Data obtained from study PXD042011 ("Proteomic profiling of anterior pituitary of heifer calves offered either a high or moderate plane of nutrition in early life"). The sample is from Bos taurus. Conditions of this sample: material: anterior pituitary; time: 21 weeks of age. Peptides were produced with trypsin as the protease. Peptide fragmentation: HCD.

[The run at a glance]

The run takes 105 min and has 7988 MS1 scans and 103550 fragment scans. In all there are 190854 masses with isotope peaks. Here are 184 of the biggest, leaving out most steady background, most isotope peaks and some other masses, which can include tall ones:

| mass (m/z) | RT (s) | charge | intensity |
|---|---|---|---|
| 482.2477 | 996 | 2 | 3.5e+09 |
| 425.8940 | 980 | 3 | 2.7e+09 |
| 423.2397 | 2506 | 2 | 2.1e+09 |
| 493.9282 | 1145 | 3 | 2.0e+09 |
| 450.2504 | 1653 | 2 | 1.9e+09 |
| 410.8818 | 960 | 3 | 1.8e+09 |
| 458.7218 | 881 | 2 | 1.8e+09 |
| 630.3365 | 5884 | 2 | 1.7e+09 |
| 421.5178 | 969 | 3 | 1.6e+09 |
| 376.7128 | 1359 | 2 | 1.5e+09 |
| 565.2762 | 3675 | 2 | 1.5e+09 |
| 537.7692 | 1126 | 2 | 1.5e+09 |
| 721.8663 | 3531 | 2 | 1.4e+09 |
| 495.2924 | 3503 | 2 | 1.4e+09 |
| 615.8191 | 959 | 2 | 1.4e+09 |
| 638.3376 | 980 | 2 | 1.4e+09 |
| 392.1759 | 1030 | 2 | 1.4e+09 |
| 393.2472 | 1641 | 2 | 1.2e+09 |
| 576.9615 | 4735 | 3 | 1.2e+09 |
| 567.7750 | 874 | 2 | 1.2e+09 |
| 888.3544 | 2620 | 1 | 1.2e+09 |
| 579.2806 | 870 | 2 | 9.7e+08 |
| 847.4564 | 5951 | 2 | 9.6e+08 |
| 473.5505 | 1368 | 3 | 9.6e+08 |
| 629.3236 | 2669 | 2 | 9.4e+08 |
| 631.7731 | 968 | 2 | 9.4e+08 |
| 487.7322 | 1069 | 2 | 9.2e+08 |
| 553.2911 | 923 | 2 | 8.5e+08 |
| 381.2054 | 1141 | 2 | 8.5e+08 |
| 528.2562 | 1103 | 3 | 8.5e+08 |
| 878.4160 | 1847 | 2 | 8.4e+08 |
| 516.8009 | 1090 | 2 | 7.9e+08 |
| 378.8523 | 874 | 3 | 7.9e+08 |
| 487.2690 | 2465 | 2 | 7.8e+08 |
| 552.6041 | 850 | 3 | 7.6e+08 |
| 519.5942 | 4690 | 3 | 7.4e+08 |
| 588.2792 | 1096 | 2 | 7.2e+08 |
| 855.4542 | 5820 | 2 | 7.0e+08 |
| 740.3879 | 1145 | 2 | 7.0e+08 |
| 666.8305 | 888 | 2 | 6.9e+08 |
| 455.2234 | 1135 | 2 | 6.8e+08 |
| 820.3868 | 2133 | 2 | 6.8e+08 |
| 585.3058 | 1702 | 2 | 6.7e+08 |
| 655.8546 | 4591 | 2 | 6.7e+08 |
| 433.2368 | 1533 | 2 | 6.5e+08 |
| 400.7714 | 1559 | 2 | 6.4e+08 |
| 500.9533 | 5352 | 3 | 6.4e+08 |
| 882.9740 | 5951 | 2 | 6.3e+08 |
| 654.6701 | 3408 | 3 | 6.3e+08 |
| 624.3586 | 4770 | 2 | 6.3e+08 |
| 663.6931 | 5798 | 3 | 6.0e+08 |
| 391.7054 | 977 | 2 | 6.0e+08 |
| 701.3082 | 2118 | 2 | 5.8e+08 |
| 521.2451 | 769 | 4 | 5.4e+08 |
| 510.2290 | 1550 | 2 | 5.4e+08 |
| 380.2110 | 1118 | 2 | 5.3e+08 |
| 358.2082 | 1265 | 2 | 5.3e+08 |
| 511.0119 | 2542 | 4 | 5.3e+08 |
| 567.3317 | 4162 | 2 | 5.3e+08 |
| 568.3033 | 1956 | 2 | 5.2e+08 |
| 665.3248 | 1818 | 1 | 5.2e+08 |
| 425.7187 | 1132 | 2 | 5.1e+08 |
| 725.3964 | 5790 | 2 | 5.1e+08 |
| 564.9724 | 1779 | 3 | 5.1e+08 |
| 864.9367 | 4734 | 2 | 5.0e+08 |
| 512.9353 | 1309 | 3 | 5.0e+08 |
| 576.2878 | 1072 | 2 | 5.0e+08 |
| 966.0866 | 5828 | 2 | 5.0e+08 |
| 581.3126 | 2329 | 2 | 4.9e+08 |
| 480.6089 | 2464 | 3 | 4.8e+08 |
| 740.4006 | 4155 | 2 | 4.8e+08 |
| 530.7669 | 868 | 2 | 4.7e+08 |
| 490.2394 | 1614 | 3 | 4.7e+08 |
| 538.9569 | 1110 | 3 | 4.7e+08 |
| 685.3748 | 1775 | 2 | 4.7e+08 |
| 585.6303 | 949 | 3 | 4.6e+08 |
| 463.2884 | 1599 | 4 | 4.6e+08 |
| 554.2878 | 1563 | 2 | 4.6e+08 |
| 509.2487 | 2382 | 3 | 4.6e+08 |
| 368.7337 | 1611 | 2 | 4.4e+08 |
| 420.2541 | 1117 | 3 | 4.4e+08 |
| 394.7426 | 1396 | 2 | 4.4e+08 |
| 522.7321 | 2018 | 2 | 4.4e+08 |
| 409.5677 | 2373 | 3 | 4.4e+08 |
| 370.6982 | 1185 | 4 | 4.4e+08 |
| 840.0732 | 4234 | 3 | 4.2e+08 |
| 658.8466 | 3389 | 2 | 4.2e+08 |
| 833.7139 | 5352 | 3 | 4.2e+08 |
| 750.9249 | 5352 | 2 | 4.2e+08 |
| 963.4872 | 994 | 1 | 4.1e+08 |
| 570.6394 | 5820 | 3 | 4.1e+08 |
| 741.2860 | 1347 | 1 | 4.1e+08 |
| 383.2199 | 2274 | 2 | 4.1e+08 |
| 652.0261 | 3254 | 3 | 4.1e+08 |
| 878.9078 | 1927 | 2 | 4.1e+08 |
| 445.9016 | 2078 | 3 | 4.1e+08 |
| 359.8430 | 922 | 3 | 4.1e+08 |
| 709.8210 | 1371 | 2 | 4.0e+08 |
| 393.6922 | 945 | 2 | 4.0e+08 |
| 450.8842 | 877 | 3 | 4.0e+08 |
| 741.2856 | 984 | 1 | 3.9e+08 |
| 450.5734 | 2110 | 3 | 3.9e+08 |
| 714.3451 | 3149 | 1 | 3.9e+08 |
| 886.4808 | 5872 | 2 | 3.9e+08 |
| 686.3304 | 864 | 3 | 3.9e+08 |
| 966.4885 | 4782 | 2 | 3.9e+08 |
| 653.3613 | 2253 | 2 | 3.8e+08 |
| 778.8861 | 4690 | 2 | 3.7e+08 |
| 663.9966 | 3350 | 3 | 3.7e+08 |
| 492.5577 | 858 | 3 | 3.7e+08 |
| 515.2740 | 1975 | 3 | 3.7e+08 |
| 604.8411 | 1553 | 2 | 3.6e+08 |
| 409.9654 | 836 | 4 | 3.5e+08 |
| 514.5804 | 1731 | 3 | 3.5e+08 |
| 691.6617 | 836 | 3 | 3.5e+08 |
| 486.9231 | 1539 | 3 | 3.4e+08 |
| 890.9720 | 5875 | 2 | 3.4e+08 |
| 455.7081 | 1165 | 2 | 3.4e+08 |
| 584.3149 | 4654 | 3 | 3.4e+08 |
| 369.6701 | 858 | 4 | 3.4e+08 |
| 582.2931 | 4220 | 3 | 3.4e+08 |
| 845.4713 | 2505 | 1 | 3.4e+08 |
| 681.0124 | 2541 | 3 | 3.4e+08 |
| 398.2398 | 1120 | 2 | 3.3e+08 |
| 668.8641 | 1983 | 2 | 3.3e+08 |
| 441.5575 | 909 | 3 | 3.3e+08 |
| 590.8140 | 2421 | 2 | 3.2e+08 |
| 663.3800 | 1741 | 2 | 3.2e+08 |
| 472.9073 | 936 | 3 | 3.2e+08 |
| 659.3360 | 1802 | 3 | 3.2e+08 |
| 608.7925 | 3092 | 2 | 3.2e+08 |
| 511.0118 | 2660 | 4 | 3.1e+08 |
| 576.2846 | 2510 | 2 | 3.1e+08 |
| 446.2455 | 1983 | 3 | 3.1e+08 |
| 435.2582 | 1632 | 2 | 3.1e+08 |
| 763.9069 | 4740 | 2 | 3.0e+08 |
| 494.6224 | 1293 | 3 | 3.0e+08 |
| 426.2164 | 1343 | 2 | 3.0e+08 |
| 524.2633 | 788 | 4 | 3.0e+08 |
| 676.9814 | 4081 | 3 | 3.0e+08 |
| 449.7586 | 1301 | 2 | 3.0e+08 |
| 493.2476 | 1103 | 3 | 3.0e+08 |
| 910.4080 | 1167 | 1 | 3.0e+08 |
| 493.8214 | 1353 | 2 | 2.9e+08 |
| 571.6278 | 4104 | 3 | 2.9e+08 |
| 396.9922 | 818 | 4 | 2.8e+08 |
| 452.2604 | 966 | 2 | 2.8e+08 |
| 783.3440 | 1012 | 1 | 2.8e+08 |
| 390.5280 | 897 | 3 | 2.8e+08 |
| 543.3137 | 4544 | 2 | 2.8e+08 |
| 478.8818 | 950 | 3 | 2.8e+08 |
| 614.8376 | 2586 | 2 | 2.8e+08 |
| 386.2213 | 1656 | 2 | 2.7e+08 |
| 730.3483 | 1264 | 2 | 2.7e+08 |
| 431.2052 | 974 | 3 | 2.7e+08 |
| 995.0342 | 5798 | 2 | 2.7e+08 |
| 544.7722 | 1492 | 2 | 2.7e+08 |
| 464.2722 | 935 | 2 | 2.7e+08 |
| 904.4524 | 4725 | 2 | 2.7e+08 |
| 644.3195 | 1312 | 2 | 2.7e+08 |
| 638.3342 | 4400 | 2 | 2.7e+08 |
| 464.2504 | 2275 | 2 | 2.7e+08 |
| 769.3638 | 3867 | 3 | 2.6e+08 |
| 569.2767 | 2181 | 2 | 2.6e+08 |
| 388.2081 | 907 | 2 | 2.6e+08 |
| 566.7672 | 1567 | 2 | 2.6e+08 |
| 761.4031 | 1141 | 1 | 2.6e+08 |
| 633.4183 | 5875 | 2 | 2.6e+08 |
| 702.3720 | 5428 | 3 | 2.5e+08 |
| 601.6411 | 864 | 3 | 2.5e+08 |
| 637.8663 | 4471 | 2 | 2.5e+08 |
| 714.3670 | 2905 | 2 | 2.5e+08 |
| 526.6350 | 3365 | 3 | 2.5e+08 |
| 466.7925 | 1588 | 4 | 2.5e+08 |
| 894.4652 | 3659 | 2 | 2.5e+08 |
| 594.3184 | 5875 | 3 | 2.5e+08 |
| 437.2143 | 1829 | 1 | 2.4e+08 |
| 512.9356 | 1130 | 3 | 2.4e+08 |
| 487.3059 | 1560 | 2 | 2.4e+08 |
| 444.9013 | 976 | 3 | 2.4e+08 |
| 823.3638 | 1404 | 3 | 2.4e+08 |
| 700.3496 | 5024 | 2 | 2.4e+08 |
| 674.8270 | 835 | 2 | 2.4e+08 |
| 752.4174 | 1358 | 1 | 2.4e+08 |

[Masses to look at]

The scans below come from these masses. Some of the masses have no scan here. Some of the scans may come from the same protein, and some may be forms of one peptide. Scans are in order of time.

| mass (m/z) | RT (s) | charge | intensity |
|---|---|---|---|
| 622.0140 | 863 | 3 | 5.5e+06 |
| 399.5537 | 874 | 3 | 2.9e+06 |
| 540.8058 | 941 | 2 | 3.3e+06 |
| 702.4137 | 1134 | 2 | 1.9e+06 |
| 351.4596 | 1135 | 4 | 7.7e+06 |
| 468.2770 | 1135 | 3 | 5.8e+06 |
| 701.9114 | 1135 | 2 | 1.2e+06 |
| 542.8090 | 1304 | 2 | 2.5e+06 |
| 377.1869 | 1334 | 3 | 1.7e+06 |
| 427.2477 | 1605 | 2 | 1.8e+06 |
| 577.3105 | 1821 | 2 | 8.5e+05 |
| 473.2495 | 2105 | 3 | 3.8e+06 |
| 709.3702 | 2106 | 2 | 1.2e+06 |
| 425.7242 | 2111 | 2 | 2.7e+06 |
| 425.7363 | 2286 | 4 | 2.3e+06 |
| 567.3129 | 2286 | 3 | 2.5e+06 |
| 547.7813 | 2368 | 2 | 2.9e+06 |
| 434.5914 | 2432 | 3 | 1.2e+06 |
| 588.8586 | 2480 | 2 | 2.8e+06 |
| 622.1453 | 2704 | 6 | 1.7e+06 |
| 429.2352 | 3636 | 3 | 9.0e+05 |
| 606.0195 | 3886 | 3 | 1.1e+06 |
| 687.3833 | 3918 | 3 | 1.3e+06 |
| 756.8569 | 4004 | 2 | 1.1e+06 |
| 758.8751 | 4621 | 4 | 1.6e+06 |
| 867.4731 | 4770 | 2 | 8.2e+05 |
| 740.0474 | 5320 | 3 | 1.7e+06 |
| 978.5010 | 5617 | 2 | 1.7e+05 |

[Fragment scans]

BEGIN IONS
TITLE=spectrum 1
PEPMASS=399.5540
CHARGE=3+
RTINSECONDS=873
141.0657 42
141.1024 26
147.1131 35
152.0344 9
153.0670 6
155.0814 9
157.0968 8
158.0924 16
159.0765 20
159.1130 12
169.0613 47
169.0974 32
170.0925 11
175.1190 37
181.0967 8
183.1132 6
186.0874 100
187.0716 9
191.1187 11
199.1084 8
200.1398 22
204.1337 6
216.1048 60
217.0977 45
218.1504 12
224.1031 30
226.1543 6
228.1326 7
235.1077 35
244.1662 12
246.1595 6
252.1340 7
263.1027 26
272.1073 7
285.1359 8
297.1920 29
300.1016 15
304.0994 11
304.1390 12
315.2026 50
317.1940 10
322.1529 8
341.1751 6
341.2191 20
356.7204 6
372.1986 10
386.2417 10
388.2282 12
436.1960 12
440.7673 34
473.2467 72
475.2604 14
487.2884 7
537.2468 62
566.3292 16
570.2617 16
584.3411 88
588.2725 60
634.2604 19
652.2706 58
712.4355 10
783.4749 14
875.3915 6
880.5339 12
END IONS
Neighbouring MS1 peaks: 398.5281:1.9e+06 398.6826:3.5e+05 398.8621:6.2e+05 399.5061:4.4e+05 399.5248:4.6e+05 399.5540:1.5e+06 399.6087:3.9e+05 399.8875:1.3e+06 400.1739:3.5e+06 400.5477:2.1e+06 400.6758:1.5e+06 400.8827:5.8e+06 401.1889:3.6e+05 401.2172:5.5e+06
Proposed peptide: ANMPAKPTAPAK
Reliability: 0.99
Source protein: Cytoskeleton-associated protein 5 (CKAP5, A0AAA9T894)
Fragment annotation:
* 147.11 = y1
* 158.09 = a2
* 169.06 = b2-NH3
* 186.09 = b2
* 200.14 = y2-H2O
* 218.15 = y2
* 297.19 = y3-H2O
* 300.10 = b3-NH3
* 315.20 = y3
* 356.72 = y7^2
* 386.24 = y4
* 440.77 = y9^2
* 487.29 = y5
* 566.33 = y6-H2O
* 584.34 = y6
* 712.44 = y7
* 783.47 = y8
* 880.53 = y9

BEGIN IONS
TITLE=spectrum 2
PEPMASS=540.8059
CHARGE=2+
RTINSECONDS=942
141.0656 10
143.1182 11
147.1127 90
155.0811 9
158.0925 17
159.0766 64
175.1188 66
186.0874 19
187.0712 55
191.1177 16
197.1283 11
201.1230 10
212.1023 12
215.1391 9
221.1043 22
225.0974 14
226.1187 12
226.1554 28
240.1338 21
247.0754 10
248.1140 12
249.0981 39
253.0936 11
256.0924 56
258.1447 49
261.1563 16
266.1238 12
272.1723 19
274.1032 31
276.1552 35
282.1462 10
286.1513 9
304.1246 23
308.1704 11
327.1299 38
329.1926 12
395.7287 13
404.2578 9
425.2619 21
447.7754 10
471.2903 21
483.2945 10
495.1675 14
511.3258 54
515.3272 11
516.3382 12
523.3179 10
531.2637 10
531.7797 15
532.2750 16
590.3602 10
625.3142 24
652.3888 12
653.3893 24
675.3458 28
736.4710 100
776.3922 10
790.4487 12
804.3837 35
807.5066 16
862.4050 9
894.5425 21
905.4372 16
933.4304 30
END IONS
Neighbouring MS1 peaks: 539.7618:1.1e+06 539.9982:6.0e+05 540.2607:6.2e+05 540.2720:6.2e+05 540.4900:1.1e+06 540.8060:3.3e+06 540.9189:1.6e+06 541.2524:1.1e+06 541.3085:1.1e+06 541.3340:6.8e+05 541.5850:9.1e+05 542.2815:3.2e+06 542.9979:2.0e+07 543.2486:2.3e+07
Proposed peptide: DASAPKPGPLK
Reliability: 0.99
Source protein: Cytoskeleton-associated protein 5 (CKAP5, A0AAA9T894)
Fragment annotation:
* 147.11 = y1
* 155.08 = PG internal
* 159.08 = a2
* 187.07 = b2
* 226.16 = PK internal
* 256.09 = b3-H2O
* 274.10 = b3
* 327.13 = b4-H2O
* 404.26 = y8^2
* 447.78 = y9^2
* 483.29 = y10^2
* 511.33 = y5
* 736.47 = y7
* 804.38 = b9-NH3
* 807.51 = y8
* 894.54 = y9

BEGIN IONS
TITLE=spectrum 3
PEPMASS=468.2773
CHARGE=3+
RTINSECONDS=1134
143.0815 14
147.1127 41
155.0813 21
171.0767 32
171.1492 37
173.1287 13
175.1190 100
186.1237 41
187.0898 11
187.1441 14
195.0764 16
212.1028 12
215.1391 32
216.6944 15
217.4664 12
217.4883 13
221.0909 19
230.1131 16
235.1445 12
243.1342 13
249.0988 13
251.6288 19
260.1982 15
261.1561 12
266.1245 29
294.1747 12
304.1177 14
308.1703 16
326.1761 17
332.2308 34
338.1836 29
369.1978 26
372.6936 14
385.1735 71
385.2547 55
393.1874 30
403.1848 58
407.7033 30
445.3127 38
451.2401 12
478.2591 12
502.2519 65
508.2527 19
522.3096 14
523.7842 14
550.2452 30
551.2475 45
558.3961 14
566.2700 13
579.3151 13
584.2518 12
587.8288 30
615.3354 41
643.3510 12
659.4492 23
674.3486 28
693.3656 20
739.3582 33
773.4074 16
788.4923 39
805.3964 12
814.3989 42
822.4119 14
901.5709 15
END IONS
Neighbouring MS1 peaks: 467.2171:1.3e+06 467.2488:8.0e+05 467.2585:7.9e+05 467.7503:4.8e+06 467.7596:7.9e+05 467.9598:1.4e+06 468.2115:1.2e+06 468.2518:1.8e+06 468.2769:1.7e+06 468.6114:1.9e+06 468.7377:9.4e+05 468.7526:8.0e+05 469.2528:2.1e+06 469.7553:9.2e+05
Proposed peptide: HQHVIETLIGKK
Reliability: 0.99
Source protein: T-complex protein 1 subunit epsilon (CCT5, F1MWD3)
Fragment annotation:
* 147.11 = y1
* 249.10 = b2-NH3
* 251.63 = b4^2
* 266.12 = b2
* 308.17 = b5^2
* 332.23 = y3
* 372.69 = b6^2
* 385.17 = b3-H2O
* 403.18 = b3
* 445.31 = y4
* 502.25 = b4
* 558.40 = y5
* 615.34 = b5
* 659.45 = y6
* 788.49 = y7
* 901.57 = y8

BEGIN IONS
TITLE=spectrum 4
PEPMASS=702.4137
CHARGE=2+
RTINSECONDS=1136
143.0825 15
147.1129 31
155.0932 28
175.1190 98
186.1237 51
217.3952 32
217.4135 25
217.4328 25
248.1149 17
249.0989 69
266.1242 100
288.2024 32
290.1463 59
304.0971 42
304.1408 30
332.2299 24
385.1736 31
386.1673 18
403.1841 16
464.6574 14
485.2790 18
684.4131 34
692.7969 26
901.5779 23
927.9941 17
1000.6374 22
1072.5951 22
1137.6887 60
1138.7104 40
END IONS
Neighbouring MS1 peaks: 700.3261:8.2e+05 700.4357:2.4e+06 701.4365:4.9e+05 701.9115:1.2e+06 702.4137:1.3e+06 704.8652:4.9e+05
Proposed peptide: HQHVIETLIGKK with an M+1 precursor
Reliability: 0.90
Source protein: T-complex protein 1 subunit epsilon (CCT5, F1MWD3)
Fragment annotation:
* 147.11 = y1
* 248.11 = b2-H2O
* 249.10 = b2-NH3
* 266.12 = b2
* 332.23 = y3
* 385.17 = b3-H2O
* 403.18 = b3
* 901.58 = y8
* 1000.64 = y9
* 1137.69 = y10

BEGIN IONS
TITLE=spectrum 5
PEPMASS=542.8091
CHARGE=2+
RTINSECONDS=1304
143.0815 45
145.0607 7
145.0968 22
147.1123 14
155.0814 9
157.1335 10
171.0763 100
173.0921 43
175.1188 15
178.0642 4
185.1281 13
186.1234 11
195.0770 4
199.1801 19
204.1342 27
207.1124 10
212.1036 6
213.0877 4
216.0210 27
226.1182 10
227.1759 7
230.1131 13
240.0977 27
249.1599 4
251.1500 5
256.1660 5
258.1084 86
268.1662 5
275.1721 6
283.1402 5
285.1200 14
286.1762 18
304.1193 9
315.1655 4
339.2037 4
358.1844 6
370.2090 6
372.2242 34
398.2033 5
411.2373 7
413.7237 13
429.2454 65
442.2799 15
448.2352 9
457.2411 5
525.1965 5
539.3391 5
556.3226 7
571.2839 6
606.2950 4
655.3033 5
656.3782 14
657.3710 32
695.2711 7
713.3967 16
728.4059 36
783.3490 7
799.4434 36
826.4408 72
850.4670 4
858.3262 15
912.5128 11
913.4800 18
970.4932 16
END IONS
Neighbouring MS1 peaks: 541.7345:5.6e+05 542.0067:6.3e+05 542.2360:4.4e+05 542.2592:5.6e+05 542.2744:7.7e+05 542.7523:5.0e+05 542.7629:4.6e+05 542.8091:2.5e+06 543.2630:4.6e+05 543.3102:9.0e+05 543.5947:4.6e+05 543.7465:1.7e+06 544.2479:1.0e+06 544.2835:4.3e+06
Proposed peptide: TALAATNPAVR
Reliability: 0.99
Source protein: Cytoskeleton-associated protein 5 (CKAP5, A0AAA9T894)
Fragment annotation:
* 145.10 = a2
* 155.08 = b2-H2O
* 173.09 = b2
* 175.12 = y1
* 256.17 = ALA internal
* 268.17 = b3-H2O
* 283.14 = NPA internal
* 286.18 = b3
* 339.20 = b4-H2O
* 442.28 = y4
* 556.32 = y5
* 657.37 = y6
* 728.41 = y7
* 799.44 = y8

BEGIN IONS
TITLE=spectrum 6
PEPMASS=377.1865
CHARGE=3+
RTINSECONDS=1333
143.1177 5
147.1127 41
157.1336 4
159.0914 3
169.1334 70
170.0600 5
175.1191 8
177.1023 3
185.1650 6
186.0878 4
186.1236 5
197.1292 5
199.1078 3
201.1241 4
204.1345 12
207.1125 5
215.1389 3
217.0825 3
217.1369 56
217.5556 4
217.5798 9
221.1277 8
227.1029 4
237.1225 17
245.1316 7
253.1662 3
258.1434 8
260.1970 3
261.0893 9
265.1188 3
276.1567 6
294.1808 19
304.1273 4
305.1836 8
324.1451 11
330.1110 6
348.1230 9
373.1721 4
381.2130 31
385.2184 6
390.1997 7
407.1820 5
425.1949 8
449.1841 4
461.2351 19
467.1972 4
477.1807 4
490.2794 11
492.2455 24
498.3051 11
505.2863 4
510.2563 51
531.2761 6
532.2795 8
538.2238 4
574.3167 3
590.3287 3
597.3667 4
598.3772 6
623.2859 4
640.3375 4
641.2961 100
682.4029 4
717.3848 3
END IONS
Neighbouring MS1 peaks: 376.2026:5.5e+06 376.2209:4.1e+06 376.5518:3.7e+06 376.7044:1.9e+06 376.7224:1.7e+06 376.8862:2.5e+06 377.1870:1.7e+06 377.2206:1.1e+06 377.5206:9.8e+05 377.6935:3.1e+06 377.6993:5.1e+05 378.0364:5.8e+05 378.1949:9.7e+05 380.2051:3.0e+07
Proposed peptide: WHTMLANEK
Reliability: 0.99
Source protein: SPRY domain-containing protein 4 (SPRYD4, A0AAA9TJJ2)
Fragment annotation:
* 147.11 = y1
* 159.09 = imm. W
* 258.14 = y2-H2O
* 276.16 = y2
* 324.15 = b2
* 373.17 = y3-NH3
* 390.20 = y3
* 407.18 = b3-H2O
* 425.19 = b3
* 461.24 = y4
* 538.22 = b4-H2O
* 574.32 = y5

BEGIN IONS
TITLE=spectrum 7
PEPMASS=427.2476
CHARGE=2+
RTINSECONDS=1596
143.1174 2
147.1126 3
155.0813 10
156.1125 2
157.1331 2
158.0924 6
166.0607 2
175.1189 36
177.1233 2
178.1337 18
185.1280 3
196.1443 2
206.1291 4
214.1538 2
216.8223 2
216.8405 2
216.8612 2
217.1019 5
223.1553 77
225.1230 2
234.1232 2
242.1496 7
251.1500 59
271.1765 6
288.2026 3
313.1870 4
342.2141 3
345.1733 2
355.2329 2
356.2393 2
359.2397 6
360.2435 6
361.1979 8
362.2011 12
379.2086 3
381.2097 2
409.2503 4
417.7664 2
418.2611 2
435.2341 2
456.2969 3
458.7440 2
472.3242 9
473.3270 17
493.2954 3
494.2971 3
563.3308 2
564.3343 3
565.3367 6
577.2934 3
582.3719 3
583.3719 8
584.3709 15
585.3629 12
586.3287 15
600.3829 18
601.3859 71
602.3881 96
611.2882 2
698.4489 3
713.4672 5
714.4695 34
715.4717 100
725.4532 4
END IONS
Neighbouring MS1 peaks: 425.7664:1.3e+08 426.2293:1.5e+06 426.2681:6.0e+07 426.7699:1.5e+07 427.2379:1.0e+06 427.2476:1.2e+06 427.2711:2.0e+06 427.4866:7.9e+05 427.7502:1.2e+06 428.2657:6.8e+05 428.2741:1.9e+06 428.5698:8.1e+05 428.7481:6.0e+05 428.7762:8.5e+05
Proposed peptide: GPLPSGGLR
Reliability: 0.90
Source protein: Papilin (PAPLN, A0AAA9RVQ1)
Fragment annotation:
* 155.08 = b2
* 158.09 = y1-NH3
* 175.12 = y1
* 271.18 = y2-NH3
* 288.20 = y2
* 586.33 = y6

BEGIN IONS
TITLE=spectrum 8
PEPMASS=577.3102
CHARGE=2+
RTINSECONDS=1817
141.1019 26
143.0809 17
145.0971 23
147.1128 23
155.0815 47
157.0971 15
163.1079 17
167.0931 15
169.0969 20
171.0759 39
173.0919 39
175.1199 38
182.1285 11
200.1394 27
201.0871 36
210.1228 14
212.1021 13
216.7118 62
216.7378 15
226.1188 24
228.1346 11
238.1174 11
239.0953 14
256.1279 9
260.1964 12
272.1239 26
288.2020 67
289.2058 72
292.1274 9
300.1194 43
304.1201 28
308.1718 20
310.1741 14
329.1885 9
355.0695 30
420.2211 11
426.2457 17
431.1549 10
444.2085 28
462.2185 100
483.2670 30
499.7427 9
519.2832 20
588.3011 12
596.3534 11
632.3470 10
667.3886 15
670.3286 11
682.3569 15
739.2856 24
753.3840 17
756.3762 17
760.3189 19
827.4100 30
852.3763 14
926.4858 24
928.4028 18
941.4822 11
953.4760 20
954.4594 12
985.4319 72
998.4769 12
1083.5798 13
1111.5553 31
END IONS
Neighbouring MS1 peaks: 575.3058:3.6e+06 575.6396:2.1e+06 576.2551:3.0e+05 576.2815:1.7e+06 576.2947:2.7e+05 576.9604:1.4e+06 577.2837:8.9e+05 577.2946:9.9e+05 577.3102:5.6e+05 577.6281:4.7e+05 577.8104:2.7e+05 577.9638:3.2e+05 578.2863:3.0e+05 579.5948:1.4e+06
Proposed peptide: QVVC[Carbamidomethyl]ALGPPGR
Reliability: 0.99
Source protein: Papilin (PAPLN, A0AAA9RVQ1)
Fragment annotation:
* 175.12 = y1
* 200.14 = a2
* 210.12 = b2-H2O
* 228.13 = b2
* 310.17 = b3-NH3
* 329.19 = y3
* 426.25 = y4
* 483.27 = y5
* 596.35 = y6
* 667.39 = y7
* 827.41 = y8
* 926.49 = y9

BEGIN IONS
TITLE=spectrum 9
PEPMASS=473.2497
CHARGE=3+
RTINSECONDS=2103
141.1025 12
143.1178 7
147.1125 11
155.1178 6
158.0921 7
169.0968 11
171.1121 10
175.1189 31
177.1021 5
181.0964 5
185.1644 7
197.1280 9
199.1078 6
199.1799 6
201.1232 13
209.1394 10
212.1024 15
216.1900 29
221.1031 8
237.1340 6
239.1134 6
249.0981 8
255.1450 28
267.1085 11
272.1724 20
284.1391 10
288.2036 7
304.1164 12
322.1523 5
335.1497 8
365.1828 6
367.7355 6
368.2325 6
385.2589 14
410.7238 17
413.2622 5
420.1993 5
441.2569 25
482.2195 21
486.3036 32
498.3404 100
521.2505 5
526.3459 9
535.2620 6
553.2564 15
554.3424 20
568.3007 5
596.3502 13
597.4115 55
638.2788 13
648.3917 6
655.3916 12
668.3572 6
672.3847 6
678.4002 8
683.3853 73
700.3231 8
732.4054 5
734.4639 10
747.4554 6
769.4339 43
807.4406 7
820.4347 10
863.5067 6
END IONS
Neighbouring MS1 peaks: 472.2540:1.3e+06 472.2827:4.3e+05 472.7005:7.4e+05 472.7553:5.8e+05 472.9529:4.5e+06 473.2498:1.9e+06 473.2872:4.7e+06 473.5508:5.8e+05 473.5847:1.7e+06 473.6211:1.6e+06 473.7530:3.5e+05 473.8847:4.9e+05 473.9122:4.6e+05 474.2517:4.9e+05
Proposed peptide: GGPAAASHPWPLTR
Reliability: 0.90
Source protein: Papilin (PAPLN, A0AAA9RVQ1)
Fragment annotation:
* 158.09 = y1-NH3
* 175.12 = y1
* 212.10 = b3
* 486.30 = y4
* 568.30 = y10^2
* 672.38 = y5
* 769.43 = y6
Likely also present: RVNAIEHVIIPR, 3+, precursor 472.95. Ions: y2 272.17, b4 441.26, y4 498.34, b5 554.34, y5 597.41, b6 683.39, y6 734.46, y7 863.51

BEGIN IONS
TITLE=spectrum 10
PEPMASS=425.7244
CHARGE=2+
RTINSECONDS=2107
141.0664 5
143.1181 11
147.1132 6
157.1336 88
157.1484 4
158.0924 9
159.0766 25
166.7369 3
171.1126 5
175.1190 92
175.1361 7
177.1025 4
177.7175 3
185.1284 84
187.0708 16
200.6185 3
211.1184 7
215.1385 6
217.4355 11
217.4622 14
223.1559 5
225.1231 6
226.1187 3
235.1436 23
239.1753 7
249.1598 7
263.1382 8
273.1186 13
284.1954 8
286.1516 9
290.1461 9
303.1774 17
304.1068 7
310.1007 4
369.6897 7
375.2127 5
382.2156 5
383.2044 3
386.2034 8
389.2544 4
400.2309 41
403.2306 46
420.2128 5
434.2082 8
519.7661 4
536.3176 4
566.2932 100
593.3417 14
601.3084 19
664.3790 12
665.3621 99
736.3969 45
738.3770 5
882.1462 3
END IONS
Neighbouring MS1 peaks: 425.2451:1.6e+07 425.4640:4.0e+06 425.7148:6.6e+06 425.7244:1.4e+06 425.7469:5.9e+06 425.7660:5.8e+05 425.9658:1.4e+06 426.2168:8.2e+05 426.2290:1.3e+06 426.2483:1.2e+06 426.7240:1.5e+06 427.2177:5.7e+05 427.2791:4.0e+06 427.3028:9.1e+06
Proposed peptide: DAAGFLTR
Reliability: 0.80
Source protein: Prostacyclin synthase (PTGIS, Q29626), if the peptide is right
Fragment annotation:
* 158.09 = y1-NH3
* 159.08 = a2
* 175.12 = y1
* 187.07 = b2
* 389.25 = y3
* 536.32 = y4
* 593.34 = y5
* 664.38 = y6
Likely also present: LAVYIDR, 2+, precursor 425.24. Ions: b2 185.13, b3 284.20, y2 290.15, y3 403.23, y4 566.29, y5 665.36, y6 736.40

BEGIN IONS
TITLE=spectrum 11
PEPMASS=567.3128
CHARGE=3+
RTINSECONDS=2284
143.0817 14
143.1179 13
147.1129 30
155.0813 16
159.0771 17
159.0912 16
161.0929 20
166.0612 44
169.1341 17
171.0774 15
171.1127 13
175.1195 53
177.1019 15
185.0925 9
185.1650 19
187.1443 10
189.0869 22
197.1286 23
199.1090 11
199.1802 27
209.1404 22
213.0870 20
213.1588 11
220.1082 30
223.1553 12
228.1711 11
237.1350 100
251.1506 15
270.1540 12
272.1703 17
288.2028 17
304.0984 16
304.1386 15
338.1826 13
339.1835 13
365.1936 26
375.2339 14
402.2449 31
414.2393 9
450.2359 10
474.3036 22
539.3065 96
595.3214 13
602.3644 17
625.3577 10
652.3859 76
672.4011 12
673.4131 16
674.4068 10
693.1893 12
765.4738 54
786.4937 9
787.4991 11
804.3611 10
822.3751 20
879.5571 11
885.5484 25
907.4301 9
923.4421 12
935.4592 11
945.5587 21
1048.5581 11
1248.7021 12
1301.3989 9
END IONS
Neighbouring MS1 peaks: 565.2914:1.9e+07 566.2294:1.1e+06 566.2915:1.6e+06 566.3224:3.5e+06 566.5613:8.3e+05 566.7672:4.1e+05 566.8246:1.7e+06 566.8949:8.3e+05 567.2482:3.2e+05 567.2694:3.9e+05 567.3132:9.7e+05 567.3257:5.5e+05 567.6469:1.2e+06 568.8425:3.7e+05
Proposed peptide: VHQSPDGTLLIHNLR
Reliability: 0.99
Source protein: Papilin (PAPLN, A0AAA9RVQ1)
Fragment annotation:
* 159.08 = GT internal
* 175.12 = y1
* 185.09 = SP internal
* 209.14 = a2
* 213.09 = PD internal
* 223.16 = IH-CO internal
* 237.14 = b2
* 251.15 = IH internal
* 270.15 = y4^2
* 288.20 = y2
* 365.19 = b3
* 402.24 = y3
* 539.31 = y4
* 652.39 = y5
* 765.47 = y6
* 804.36 = b8-H2O
* 822.38 = b8
* 935.46 = b9
* 1248.70 = y11

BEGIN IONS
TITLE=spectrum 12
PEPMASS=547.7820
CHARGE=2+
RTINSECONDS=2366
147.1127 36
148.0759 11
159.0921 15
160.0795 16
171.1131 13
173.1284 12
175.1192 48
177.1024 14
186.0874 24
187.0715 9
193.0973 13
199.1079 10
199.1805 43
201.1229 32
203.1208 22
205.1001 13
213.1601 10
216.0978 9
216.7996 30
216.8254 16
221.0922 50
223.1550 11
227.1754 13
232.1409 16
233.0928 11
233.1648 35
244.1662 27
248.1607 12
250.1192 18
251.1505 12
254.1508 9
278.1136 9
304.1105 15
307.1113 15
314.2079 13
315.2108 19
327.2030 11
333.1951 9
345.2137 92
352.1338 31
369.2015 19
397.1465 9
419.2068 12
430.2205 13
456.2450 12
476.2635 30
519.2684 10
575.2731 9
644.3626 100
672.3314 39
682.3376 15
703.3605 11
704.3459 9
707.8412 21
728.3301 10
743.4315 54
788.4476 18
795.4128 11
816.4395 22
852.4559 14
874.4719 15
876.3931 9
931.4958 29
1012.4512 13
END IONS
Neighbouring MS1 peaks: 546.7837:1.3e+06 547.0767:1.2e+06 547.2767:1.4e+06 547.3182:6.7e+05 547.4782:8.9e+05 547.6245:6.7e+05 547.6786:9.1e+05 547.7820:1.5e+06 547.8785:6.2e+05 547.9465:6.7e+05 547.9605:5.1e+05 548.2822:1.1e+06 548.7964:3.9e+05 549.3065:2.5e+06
Proposed peptide: YGMVGLEPTK
Reliability: 0.99
Source protein: SPRY domain-containing protein 4 (SPRYD4, A0AAA9TJJ2)
Fragment annotation:
* 147.11 = y1
* 193.10 = a2
* 221.09 = b2
* 248.16 = y2
* 327.20 = y3-H2O
* 345.21 = y3
* 352.13 = b3
* 456.25 = y4-H2O
* 644.36 = y6
* 743.43 = y7
* 874.47 = y8
* 931.50 = y9
Likely also present: YSRPAQLHIGFQALHHFC[Carbamidomethyl]AQHGR, 5+, precursor 547.08. Ions: y1 175.12, y2 232.14, y3 369.20, y6 728.33, b7 816.44, y8 1012.45

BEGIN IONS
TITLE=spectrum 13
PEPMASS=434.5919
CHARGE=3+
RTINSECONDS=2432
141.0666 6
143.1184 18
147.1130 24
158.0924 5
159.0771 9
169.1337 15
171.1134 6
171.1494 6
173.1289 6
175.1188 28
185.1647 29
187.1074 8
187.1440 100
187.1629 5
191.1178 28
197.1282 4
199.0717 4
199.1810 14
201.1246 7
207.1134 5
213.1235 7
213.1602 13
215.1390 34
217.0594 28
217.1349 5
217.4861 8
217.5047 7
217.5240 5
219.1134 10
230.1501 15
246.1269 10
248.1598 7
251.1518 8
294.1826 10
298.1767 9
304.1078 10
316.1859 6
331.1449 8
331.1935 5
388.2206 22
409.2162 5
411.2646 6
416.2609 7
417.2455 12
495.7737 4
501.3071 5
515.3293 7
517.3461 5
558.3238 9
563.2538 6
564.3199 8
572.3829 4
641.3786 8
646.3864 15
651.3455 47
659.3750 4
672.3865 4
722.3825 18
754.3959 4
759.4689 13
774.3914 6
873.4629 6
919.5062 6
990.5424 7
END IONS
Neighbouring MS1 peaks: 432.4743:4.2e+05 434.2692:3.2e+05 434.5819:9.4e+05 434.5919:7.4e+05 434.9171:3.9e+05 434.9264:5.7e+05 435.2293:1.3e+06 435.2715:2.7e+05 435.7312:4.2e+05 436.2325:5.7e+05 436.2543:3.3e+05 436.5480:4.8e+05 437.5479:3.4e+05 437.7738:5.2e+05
Proposed peptide: IVVAC[Carbamidomethyl]IETLRK
Reliability: 0.99
Source protein: Cytoskeleton-associated protein 5 (CKAP5, A0AAA9T894)
Fragment annotation:
* 147.11 = y1
* 185.16 = a2
* 213.16 = b2
* 495.77 = y8^2
* 517.35 = y4
* 646.39 = y5
* 759.47 = y6
* 919.51 = y7
* 990.54 = y8

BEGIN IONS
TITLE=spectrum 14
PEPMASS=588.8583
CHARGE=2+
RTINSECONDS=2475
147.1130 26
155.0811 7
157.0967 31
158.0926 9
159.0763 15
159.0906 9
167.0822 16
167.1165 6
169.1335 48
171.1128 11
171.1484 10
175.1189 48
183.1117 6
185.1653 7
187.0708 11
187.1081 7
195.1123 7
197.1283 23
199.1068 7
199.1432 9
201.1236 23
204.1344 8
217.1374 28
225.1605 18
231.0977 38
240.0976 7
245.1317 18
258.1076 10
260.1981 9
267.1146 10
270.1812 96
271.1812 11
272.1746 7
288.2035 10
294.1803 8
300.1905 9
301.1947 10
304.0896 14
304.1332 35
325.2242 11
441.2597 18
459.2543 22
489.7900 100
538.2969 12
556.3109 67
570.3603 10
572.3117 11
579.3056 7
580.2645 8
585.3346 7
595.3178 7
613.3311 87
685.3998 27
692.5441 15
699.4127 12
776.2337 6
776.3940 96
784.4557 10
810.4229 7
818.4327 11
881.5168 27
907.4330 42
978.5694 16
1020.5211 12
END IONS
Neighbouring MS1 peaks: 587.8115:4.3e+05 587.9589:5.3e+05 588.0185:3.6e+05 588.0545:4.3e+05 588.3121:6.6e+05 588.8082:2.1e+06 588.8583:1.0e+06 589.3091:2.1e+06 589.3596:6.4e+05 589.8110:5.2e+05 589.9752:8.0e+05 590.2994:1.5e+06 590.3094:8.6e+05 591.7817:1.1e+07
Proposed peptide: VVPPVLATQPR
Reliability: 0.99
Source protein: Papilin (PAPLN, A0AAA9RVQ1)
Fragment annotation:
* 158.09 = y1-NH3
* 171.15 = a2
* 175.12 = y1
* 199.14 = b2
* 272.17 = y2
* 294.18 = VPP internal
* 441.26 = y8^2
* 489.79 = y9^2
* 572.31 = y5
* 685.40 = y6
* 784.46 = y7
* 881.52 = y8
* 978.57 = y9

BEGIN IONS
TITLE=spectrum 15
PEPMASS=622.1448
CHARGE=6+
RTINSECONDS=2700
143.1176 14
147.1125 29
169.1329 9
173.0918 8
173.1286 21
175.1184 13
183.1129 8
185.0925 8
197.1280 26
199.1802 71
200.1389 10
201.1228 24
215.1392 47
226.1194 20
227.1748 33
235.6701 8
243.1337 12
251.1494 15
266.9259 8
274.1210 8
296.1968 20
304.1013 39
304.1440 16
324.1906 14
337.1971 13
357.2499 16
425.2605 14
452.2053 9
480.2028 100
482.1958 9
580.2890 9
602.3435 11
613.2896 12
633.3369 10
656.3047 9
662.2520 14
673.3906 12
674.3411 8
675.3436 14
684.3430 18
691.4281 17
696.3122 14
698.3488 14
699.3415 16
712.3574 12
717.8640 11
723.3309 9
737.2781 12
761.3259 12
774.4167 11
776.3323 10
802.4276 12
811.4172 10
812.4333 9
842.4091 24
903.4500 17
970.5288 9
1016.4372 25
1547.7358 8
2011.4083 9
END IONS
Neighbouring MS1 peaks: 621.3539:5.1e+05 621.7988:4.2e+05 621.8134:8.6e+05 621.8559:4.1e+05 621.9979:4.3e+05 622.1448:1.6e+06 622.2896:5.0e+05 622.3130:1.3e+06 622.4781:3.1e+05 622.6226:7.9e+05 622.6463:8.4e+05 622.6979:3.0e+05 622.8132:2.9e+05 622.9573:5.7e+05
Proposed peptide: RYC[Carbamidomethyl]PC[Carbamidomethyl]QNIKPQHYPSIHITAYENDERVPLK with an M+1 precursor
Reliability: 0.90
Source protein: Prolyl endopeptidase (PREPL, F1MZK8)
Fragment annotation:
* 147.11 = y1
* 357.25 = y3
* 452.21 = a3
* 480.20 = b3
* 717.86 = y12^2
* 723.33 = b11^2
* 737.28 = b5
* 774.42 = y13^2
* 970.53 = y8

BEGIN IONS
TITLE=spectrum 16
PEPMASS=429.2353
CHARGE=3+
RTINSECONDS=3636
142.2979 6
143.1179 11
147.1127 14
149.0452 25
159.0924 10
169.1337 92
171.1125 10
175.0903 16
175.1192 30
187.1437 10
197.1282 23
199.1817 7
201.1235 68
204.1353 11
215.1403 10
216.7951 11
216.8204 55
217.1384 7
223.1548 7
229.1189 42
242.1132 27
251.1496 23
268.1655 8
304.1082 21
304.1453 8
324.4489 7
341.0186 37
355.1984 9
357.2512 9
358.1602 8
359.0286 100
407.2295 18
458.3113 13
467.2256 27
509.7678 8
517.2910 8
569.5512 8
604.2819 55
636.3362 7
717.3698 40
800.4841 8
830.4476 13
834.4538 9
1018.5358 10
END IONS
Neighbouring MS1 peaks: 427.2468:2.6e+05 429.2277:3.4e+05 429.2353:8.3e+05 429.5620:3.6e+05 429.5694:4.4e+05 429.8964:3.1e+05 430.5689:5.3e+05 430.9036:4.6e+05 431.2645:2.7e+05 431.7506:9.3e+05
Proposed peptide: PVASTLLHYER
Reliability: 0.99
Source protein: Papilin (PAPLN, A0AAA9RVQ1)
Fragment annotation:
* 169.13 = a2
* 175.12 = y1
* 197.13 = b2
* 268.17 = b3
* 355.20 = b4
* 467.23 = y3
* 509.77 = y8^2
* 604.28 = y4
* 717.37 = y5
* 830.45 = y6
* 1018.54 = y8

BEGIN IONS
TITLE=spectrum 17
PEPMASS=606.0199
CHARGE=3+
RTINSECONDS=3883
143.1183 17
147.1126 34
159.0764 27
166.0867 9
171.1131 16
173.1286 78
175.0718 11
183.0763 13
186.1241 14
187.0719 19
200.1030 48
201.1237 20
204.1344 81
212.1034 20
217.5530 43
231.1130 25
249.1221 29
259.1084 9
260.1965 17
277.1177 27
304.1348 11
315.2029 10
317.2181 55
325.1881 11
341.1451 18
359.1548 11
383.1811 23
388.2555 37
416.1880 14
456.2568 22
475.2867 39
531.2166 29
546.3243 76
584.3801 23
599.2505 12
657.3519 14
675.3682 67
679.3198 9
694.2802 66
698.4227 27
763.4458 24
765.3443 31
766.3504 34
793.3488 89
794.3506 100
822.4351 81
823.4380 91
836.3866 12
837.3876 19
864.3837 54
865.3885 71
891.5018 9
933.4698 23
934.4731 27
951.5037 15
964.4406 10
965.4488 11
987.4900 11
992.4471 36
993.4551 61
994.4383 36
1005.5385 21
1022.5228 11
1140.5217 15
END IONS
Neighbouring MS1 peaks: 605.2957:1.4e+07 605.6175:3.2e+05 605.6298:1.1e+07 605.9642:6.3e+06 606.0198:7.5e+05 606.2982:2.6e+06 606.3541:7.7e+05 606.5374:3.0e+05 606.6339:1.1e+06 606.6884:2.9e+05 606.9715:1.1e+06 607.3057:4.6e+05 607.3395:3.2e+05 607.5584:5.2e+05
Proposed peptide: DALRPPLQNINPVQLK
Reliability: 0.90
Source protein: Cytoskeleton-associated protein 5 (CKAP5, A0AAA9T894)
Fragment annotation:
* 147.11 = y1
* 159.08 = a2
* 187.07 = b2
* 260.20 = y2
* 388.26 = y3
* 456.26 = b4
* 584.38 = y5
* 698.42 = y6
* 763.45 = b7
* 891.50 = b8
* 1005.54 = b9
Likely also present: DSGRDYVAQFEASALGK, 3+, precursor 605.30. Ions: y2 204.13, y3 317.22, b4 416.19, y5 475.29, b5 531.22, y6 546.32, y7 675.37, b6 694.28, b7 793.35, y8 822.44, b8 864.38, b9 992.45

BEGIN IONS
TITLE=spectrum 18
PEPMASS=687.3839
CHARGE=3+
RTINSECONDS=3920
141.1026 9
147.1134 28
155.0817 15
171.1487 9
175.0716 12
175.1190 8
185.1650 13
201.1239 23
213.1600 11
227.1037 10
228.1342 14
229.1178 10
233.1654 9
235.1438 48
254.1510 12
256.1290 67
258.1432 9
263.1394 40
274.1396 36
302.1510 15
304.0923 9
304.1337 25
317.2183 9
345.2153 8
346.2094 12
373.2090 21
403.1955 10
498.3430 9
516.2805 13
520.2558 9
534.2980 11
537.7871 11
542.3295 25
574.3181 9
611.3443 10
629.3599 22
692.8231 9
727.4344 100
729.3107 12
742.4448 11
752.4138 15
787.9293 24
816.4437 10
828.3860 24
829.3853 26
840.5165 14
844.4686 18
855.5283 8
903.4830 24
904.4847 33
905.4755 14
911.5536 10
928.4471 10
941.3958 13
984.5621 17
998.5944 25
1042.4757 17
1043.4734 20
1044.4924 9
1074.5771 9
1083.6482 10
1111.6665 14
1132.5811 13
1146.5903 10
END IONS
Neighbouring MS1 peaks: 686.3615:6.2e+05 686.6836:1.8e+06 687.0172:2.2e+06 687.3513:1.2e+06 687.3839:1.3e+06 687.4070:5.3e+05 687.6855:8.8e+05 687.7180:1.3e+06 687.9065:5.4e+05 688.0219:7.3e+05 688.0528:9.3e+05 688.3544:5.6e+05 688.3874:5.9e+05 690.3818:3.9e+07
Proposed peptide: SSVVLAGPEHVELLSPVAQK
Reliability: 0.99
Source protein: Malonate--CoA ligase ACSF3, mitochondrial (ACSF3, Q58DN7)
Fragment annotation:
* 147.11 = y1
* 175.07 = b2
* 256.13 = b3-H2O
* 258.14 = y2-NH3
* 274.14 = b3
* 345.22 = a4
* 346.21 = y3
* 373.21 = b4
* 542.33 = y5
* 611.34 = y6-H2O
* 629.36 = y6
* 742.44 = y7
* 752.41 = y14^2
* 787.93 = y15^2
* 844.47 = y16^2
* 855.53 = y8
* 984.56 = y9
* 1083.65 = y10
Likely also present: YVISAIPPTLTAK, 2+, precursor 687.41. Ions: b2 263.14, y7 727.43, y8 840.52, y9 911.55, y10 998.59, y11 1111.67

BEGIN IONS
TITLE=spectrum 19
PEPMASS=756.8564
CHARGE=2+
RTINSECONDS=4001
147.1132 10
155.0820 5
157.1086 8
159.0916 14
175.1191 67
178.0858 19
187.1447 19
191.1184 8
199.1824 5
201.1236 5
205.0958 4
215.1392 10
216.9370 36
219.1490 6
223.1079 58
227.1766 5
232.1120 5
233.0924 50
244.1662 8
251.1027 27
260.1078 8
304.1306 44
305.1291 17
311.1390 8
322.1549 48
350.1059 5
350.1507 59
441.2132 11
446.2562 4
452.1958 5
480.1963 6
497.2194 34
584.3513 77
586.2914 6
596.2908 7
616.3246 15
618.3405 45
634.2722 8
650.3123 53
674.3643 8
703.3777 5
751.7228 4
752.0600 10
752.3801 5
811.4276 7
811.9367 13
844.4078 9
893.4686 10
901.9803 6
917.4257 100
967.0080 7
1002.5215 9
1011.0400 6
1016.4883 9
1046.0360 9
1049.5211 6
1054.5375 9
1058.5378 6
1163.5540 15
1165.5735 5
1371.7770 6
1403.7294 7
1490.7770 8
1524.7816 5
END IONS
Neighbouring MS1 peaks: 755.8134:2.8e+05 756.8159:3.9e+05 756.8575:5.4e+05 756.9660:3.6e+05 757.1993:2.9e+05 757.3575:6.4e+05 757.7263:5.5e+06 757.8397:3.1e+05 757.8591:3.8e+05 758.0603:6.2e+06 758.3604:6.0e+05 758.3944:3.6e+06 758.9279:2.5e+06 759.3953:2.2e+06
Proposed peptide: WYFVPSVGQC[Carbamidomethyl]NR
Reliability: 0.90
Source protein: Papilin (PAPLN, A0AAA9RVQ1)
Fragment annotation:
* 157.11 = y1-H2O
* 159.09 = imm. W
* 175.12 = y1
* 322.15 = a2
* 350.15 = b2
* 497.22 = b3
* 596.29 = b4
* 634.27 = y5
* 917.43 = y8
* 1016.49 = y9
* 1163.55 = y10

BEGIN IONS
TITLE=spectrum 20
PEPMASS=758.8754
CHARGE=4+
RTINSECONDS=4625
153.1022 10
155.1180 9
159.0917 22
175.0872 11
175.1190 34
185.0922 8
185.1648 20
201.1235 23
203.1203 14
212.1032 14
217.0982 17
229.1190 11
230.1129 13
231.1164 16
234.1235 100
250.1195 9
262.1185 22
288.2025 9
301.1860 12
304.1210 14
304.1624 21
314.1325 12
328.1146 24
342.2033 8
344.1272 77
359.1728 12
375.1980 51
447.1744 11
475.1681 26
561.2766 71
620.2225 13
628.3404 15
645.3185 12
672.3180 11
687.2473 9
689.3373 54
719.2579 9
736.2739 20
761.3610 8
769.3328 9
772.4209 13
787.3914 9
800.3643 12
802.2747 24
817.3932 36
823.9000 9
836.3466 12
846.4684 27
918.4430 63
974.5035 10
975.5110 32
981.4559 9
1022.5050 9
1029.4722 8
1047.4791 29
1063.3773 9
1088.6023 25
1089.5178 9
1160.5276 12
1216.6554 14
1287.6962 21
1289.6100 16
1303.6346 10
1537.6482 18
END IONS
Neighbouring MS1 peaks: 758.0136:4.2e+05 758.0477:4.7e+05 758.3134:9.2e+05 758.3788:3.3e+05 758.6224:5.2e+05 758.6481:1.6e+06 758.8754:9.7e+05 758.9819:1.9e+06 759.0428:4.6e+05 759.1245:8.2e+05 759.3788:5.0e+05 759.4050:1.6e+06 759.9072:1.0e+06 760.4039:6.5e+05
Proposed peptide: DSGEGYQVPNIILDIQPGGNHVIEDSHK with an M+1 precursor
Reliability: 0.35
Source protein: Prolyl endopeptidase (PREPL, F1MZK8), if the peptide is right
Fragment annotation:
* 645.32 = y12^2
* 719.26 = b7-H2O
* 836.35 = b8
* 1160.53 = b11
* 1289.61 = y12

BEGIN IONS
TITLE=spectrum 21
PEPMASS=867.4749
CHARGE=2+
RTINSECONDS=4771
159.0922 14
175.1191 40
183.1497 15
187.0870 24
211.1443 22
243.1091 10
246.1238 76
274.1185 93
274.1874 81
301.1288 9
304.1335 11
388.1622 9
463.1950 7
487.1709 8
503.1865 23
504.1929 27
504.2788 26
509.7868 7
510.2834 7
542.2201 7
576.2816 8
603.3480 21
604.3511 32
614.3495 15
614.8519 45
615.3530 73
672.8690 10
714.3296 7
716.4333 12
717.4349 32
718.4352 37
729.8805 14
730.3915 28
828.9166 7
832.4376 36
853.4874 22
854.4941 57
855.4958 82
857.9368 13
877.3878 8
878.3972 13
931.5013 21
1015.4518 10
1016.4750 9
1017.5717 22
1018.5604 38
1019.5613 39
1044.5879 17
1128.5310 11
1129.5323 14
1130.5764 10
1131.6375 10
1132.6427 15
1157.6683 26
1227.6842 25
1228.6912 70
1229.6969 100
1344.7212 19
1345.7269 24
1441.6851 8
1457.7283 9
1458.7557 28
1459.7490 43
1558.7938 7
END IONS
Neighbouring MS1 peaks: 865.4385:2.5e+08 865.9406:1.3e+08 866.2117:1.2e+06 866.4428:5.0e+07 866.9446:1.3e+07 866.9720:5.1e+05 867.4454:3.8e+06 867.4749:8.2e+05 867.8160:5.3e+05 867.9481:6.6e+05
Proposed peptide: GYNQILIVPMGATSIR with an M+1 precursor
Reliability: 0.90
Source protein: Papilin (PAPLN, A0AAA9RVQ1)
Fragment annotation:
* 175.12 = y1
* 463.20 = b4
* 576.28 = b5
* 604.35 = y6
* 832.44 = y8
* 931.50 = y9
* 1044.59 = y10
* 1157.67 = y11

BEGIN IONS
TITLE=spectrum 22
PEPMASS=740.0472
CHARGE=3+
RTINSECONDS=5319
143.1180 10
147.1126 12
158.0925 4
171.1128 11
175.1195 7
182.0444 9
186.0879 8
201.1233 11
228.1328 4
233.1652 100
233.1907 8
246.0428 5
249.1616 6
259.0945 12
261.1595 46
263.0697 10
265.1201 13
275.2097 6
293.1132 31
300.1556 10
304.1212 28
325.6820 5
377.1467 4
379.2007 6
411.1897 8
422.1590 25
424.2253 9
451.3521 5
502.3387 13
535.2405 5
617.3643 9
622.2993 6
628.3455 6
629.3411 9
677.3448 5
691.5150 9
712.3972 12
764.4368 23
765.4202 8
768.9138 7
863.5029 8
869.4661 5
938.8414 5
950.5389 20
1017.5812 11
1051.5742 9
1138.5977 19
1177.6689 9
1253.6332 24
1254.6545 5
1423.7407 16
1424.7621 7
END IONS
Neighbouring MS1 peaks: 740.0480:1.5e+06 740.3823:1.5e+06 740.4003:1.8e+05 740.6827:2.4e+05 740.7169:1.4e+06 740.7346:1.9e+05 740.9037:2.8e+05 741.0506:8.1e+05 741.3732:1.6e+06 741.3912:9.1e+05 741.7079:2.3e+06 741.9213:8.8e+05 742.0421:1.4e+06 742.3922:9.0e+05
Proposed peptide: FLYEELGLDSTSVFDNLKK
Reliability: 0.99
Source protein: Prolyl endopeptidase (PREPL, F1MZK8)
Fragment annotation:
* 143.12 = LG-CO internal
* 147.11 = y1
* 171.11 = LG internal
* 228.13 = NL internal
* 233.17 = a2
* 259.09 = EE internal
* 261.16 = b2
* 265.12 = YE-CO internal
* 275.21 = y2
* 293.11 = YE internal
* 300.16 = ELG internal
* 377.15 = FDN internal
* 422.16 = YEE internal
* 424.23 = b3
* 502.34 = y4
* 535.24 = LYEE internal
* 617.36 = y5
* 764.44 = y6
* 768.91 = y14^2
* 863.50 = y7
* 950.54 = y8
* 1051.57 = y9
* 1138.60 = y10
* 1253.63 = y11
* 1423.74 = y13

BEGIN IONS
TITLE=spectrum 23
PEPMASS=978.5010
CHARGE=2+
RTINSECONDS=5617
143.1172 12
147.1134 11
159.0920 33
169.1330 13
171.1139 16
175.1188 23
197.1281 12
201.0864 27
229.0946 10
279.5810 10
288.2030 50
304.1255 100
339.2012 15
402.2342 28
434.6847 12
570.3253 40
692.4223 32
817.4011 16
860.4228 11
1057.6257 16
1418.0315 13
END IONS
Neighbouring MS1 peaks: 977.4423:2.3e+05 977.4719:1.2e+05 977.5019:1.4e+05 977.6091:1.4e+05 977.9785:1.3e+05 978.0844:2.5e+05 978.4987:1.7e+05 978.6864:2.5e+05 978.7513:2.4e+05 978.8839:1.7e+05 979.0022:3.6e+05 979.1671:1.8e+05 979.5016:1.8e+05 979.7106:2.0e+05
Proposed peptide: no confident match

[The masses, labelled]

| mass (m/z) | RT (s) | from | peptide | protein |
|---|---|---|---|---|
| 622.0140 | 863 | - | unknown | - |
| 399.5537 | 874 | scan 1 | ANMPAKPTAPAK | CKAP5 |
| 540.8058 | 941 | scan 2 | DASAPKPGPLK | CKAP5 |
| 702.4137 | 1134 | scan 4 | HQHVIETLIGKK with an M+1 precursor | CCT5 |
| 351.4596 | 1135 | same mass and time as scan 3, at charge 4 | HQHVIETLIGKK | CCT5 |
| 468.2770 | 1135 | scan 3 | HQHVIETLIGKK | CCT5 |
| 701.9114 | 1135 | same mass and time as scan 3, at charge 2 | HQHVIETLIGKK | CCT5 |
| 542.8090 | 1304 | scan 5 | TALAATNPAVR | CKAP5 |
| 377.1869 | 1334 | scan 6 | WHTMLANEK | SPRYD4 |
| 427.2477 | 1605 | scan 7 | GPLPSGGLR | PAPLN |
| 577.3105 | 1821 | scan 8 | QVVC[Carbamidomethyl]ALGPPGR | PAPLN |
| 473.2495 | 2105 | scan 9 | GGPAAASHPWPLTR | PAPLN |
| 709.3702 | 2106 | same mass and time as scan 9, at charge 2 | GGPAAASHPWPLTR | PAPLN |
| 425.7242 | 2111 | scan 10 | DAAGFLTR (uncertain) | PTGIS, if the peptide is right |
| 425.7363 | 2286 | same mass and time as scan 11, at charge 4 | VHQSPDGTLLIHNLR | PAPLN |
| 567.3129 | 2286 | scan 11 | VHQSPDGTLLIHNLR | PAPLN |
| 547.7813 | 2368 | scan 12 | YGMVGLEPTK | SPRYD4 |
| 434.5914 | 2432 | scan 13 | IVVAC[Carbamidomethyl]IETLRK | CKAP5 |
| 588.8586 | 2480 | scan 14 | VVPPVLATQPR | PAPLN |
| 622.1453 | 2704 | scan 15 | RYC[Carbamidomethyl]PC[Carbamidomethyl]QNIKPQHYPSIHITAYENDERVPLK with an M+1 precursor | PREPL |
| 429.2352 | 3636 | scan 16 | PVASTLLHYER | PAPLN |
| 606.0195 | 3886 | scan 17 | DALRPPLQNINPVQLK | CKAP5 |
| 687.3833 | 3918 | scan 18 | SSVVLAGPEHVELLSPVAQK | ACSF3 |
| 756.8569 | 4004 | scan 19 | WYFVPSVGQC[Carbamidomethyl]NR | PAPLN |
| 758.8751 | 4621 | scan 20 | DSGEGYQVPNIILDIQPGGNHVIEDSHK with an M+1 precursor (only a guess) | PREPL, if the peptide is right |
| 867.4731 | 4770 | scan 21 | GYNQILIVPMGATSIR with an M+1 precursor | PAPLN |
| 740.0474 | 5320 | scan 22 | FLYEELGLDSTSVFDNLKK | PREPL |
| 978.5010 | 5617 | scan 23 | unknown | - |

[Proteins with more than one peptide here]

- Scans 1, 2, 5, 13 and 17: 5 peptides of Cytoskeleton-associated protein 5 (CKAP5, A0AAA9T894). These scans cover residues 140-150, 197-212, 534-544, 762-772 and 1078-1089 of its 2031 residues.
- Scans 6 and 12: 2 peptides of SPRY domain-containing protein 4 (SPRYD4, A0AAA9TJJ2). These scans cover residues 54-63 and 131-139 of its 230 residues.
- Scans 7, 8, 9, 11, 14, 16, 19 and 21: 8 peptides of Papilin (PAPLN, A0AAA9RVQ1). These scans cover residues 217-232, 267-277, 550-560, 806-817, 881-889, 1059-1072, 1209-1223 and 1249-1259 of its 1313 residues.
- Scans 15 and 22: 2 peptides of Prolyl endopeptidase (PREPL, F1MZK8). These scans cover residues 622-651 and 705-723 of its 727 residues. Scan 20 may belong here too.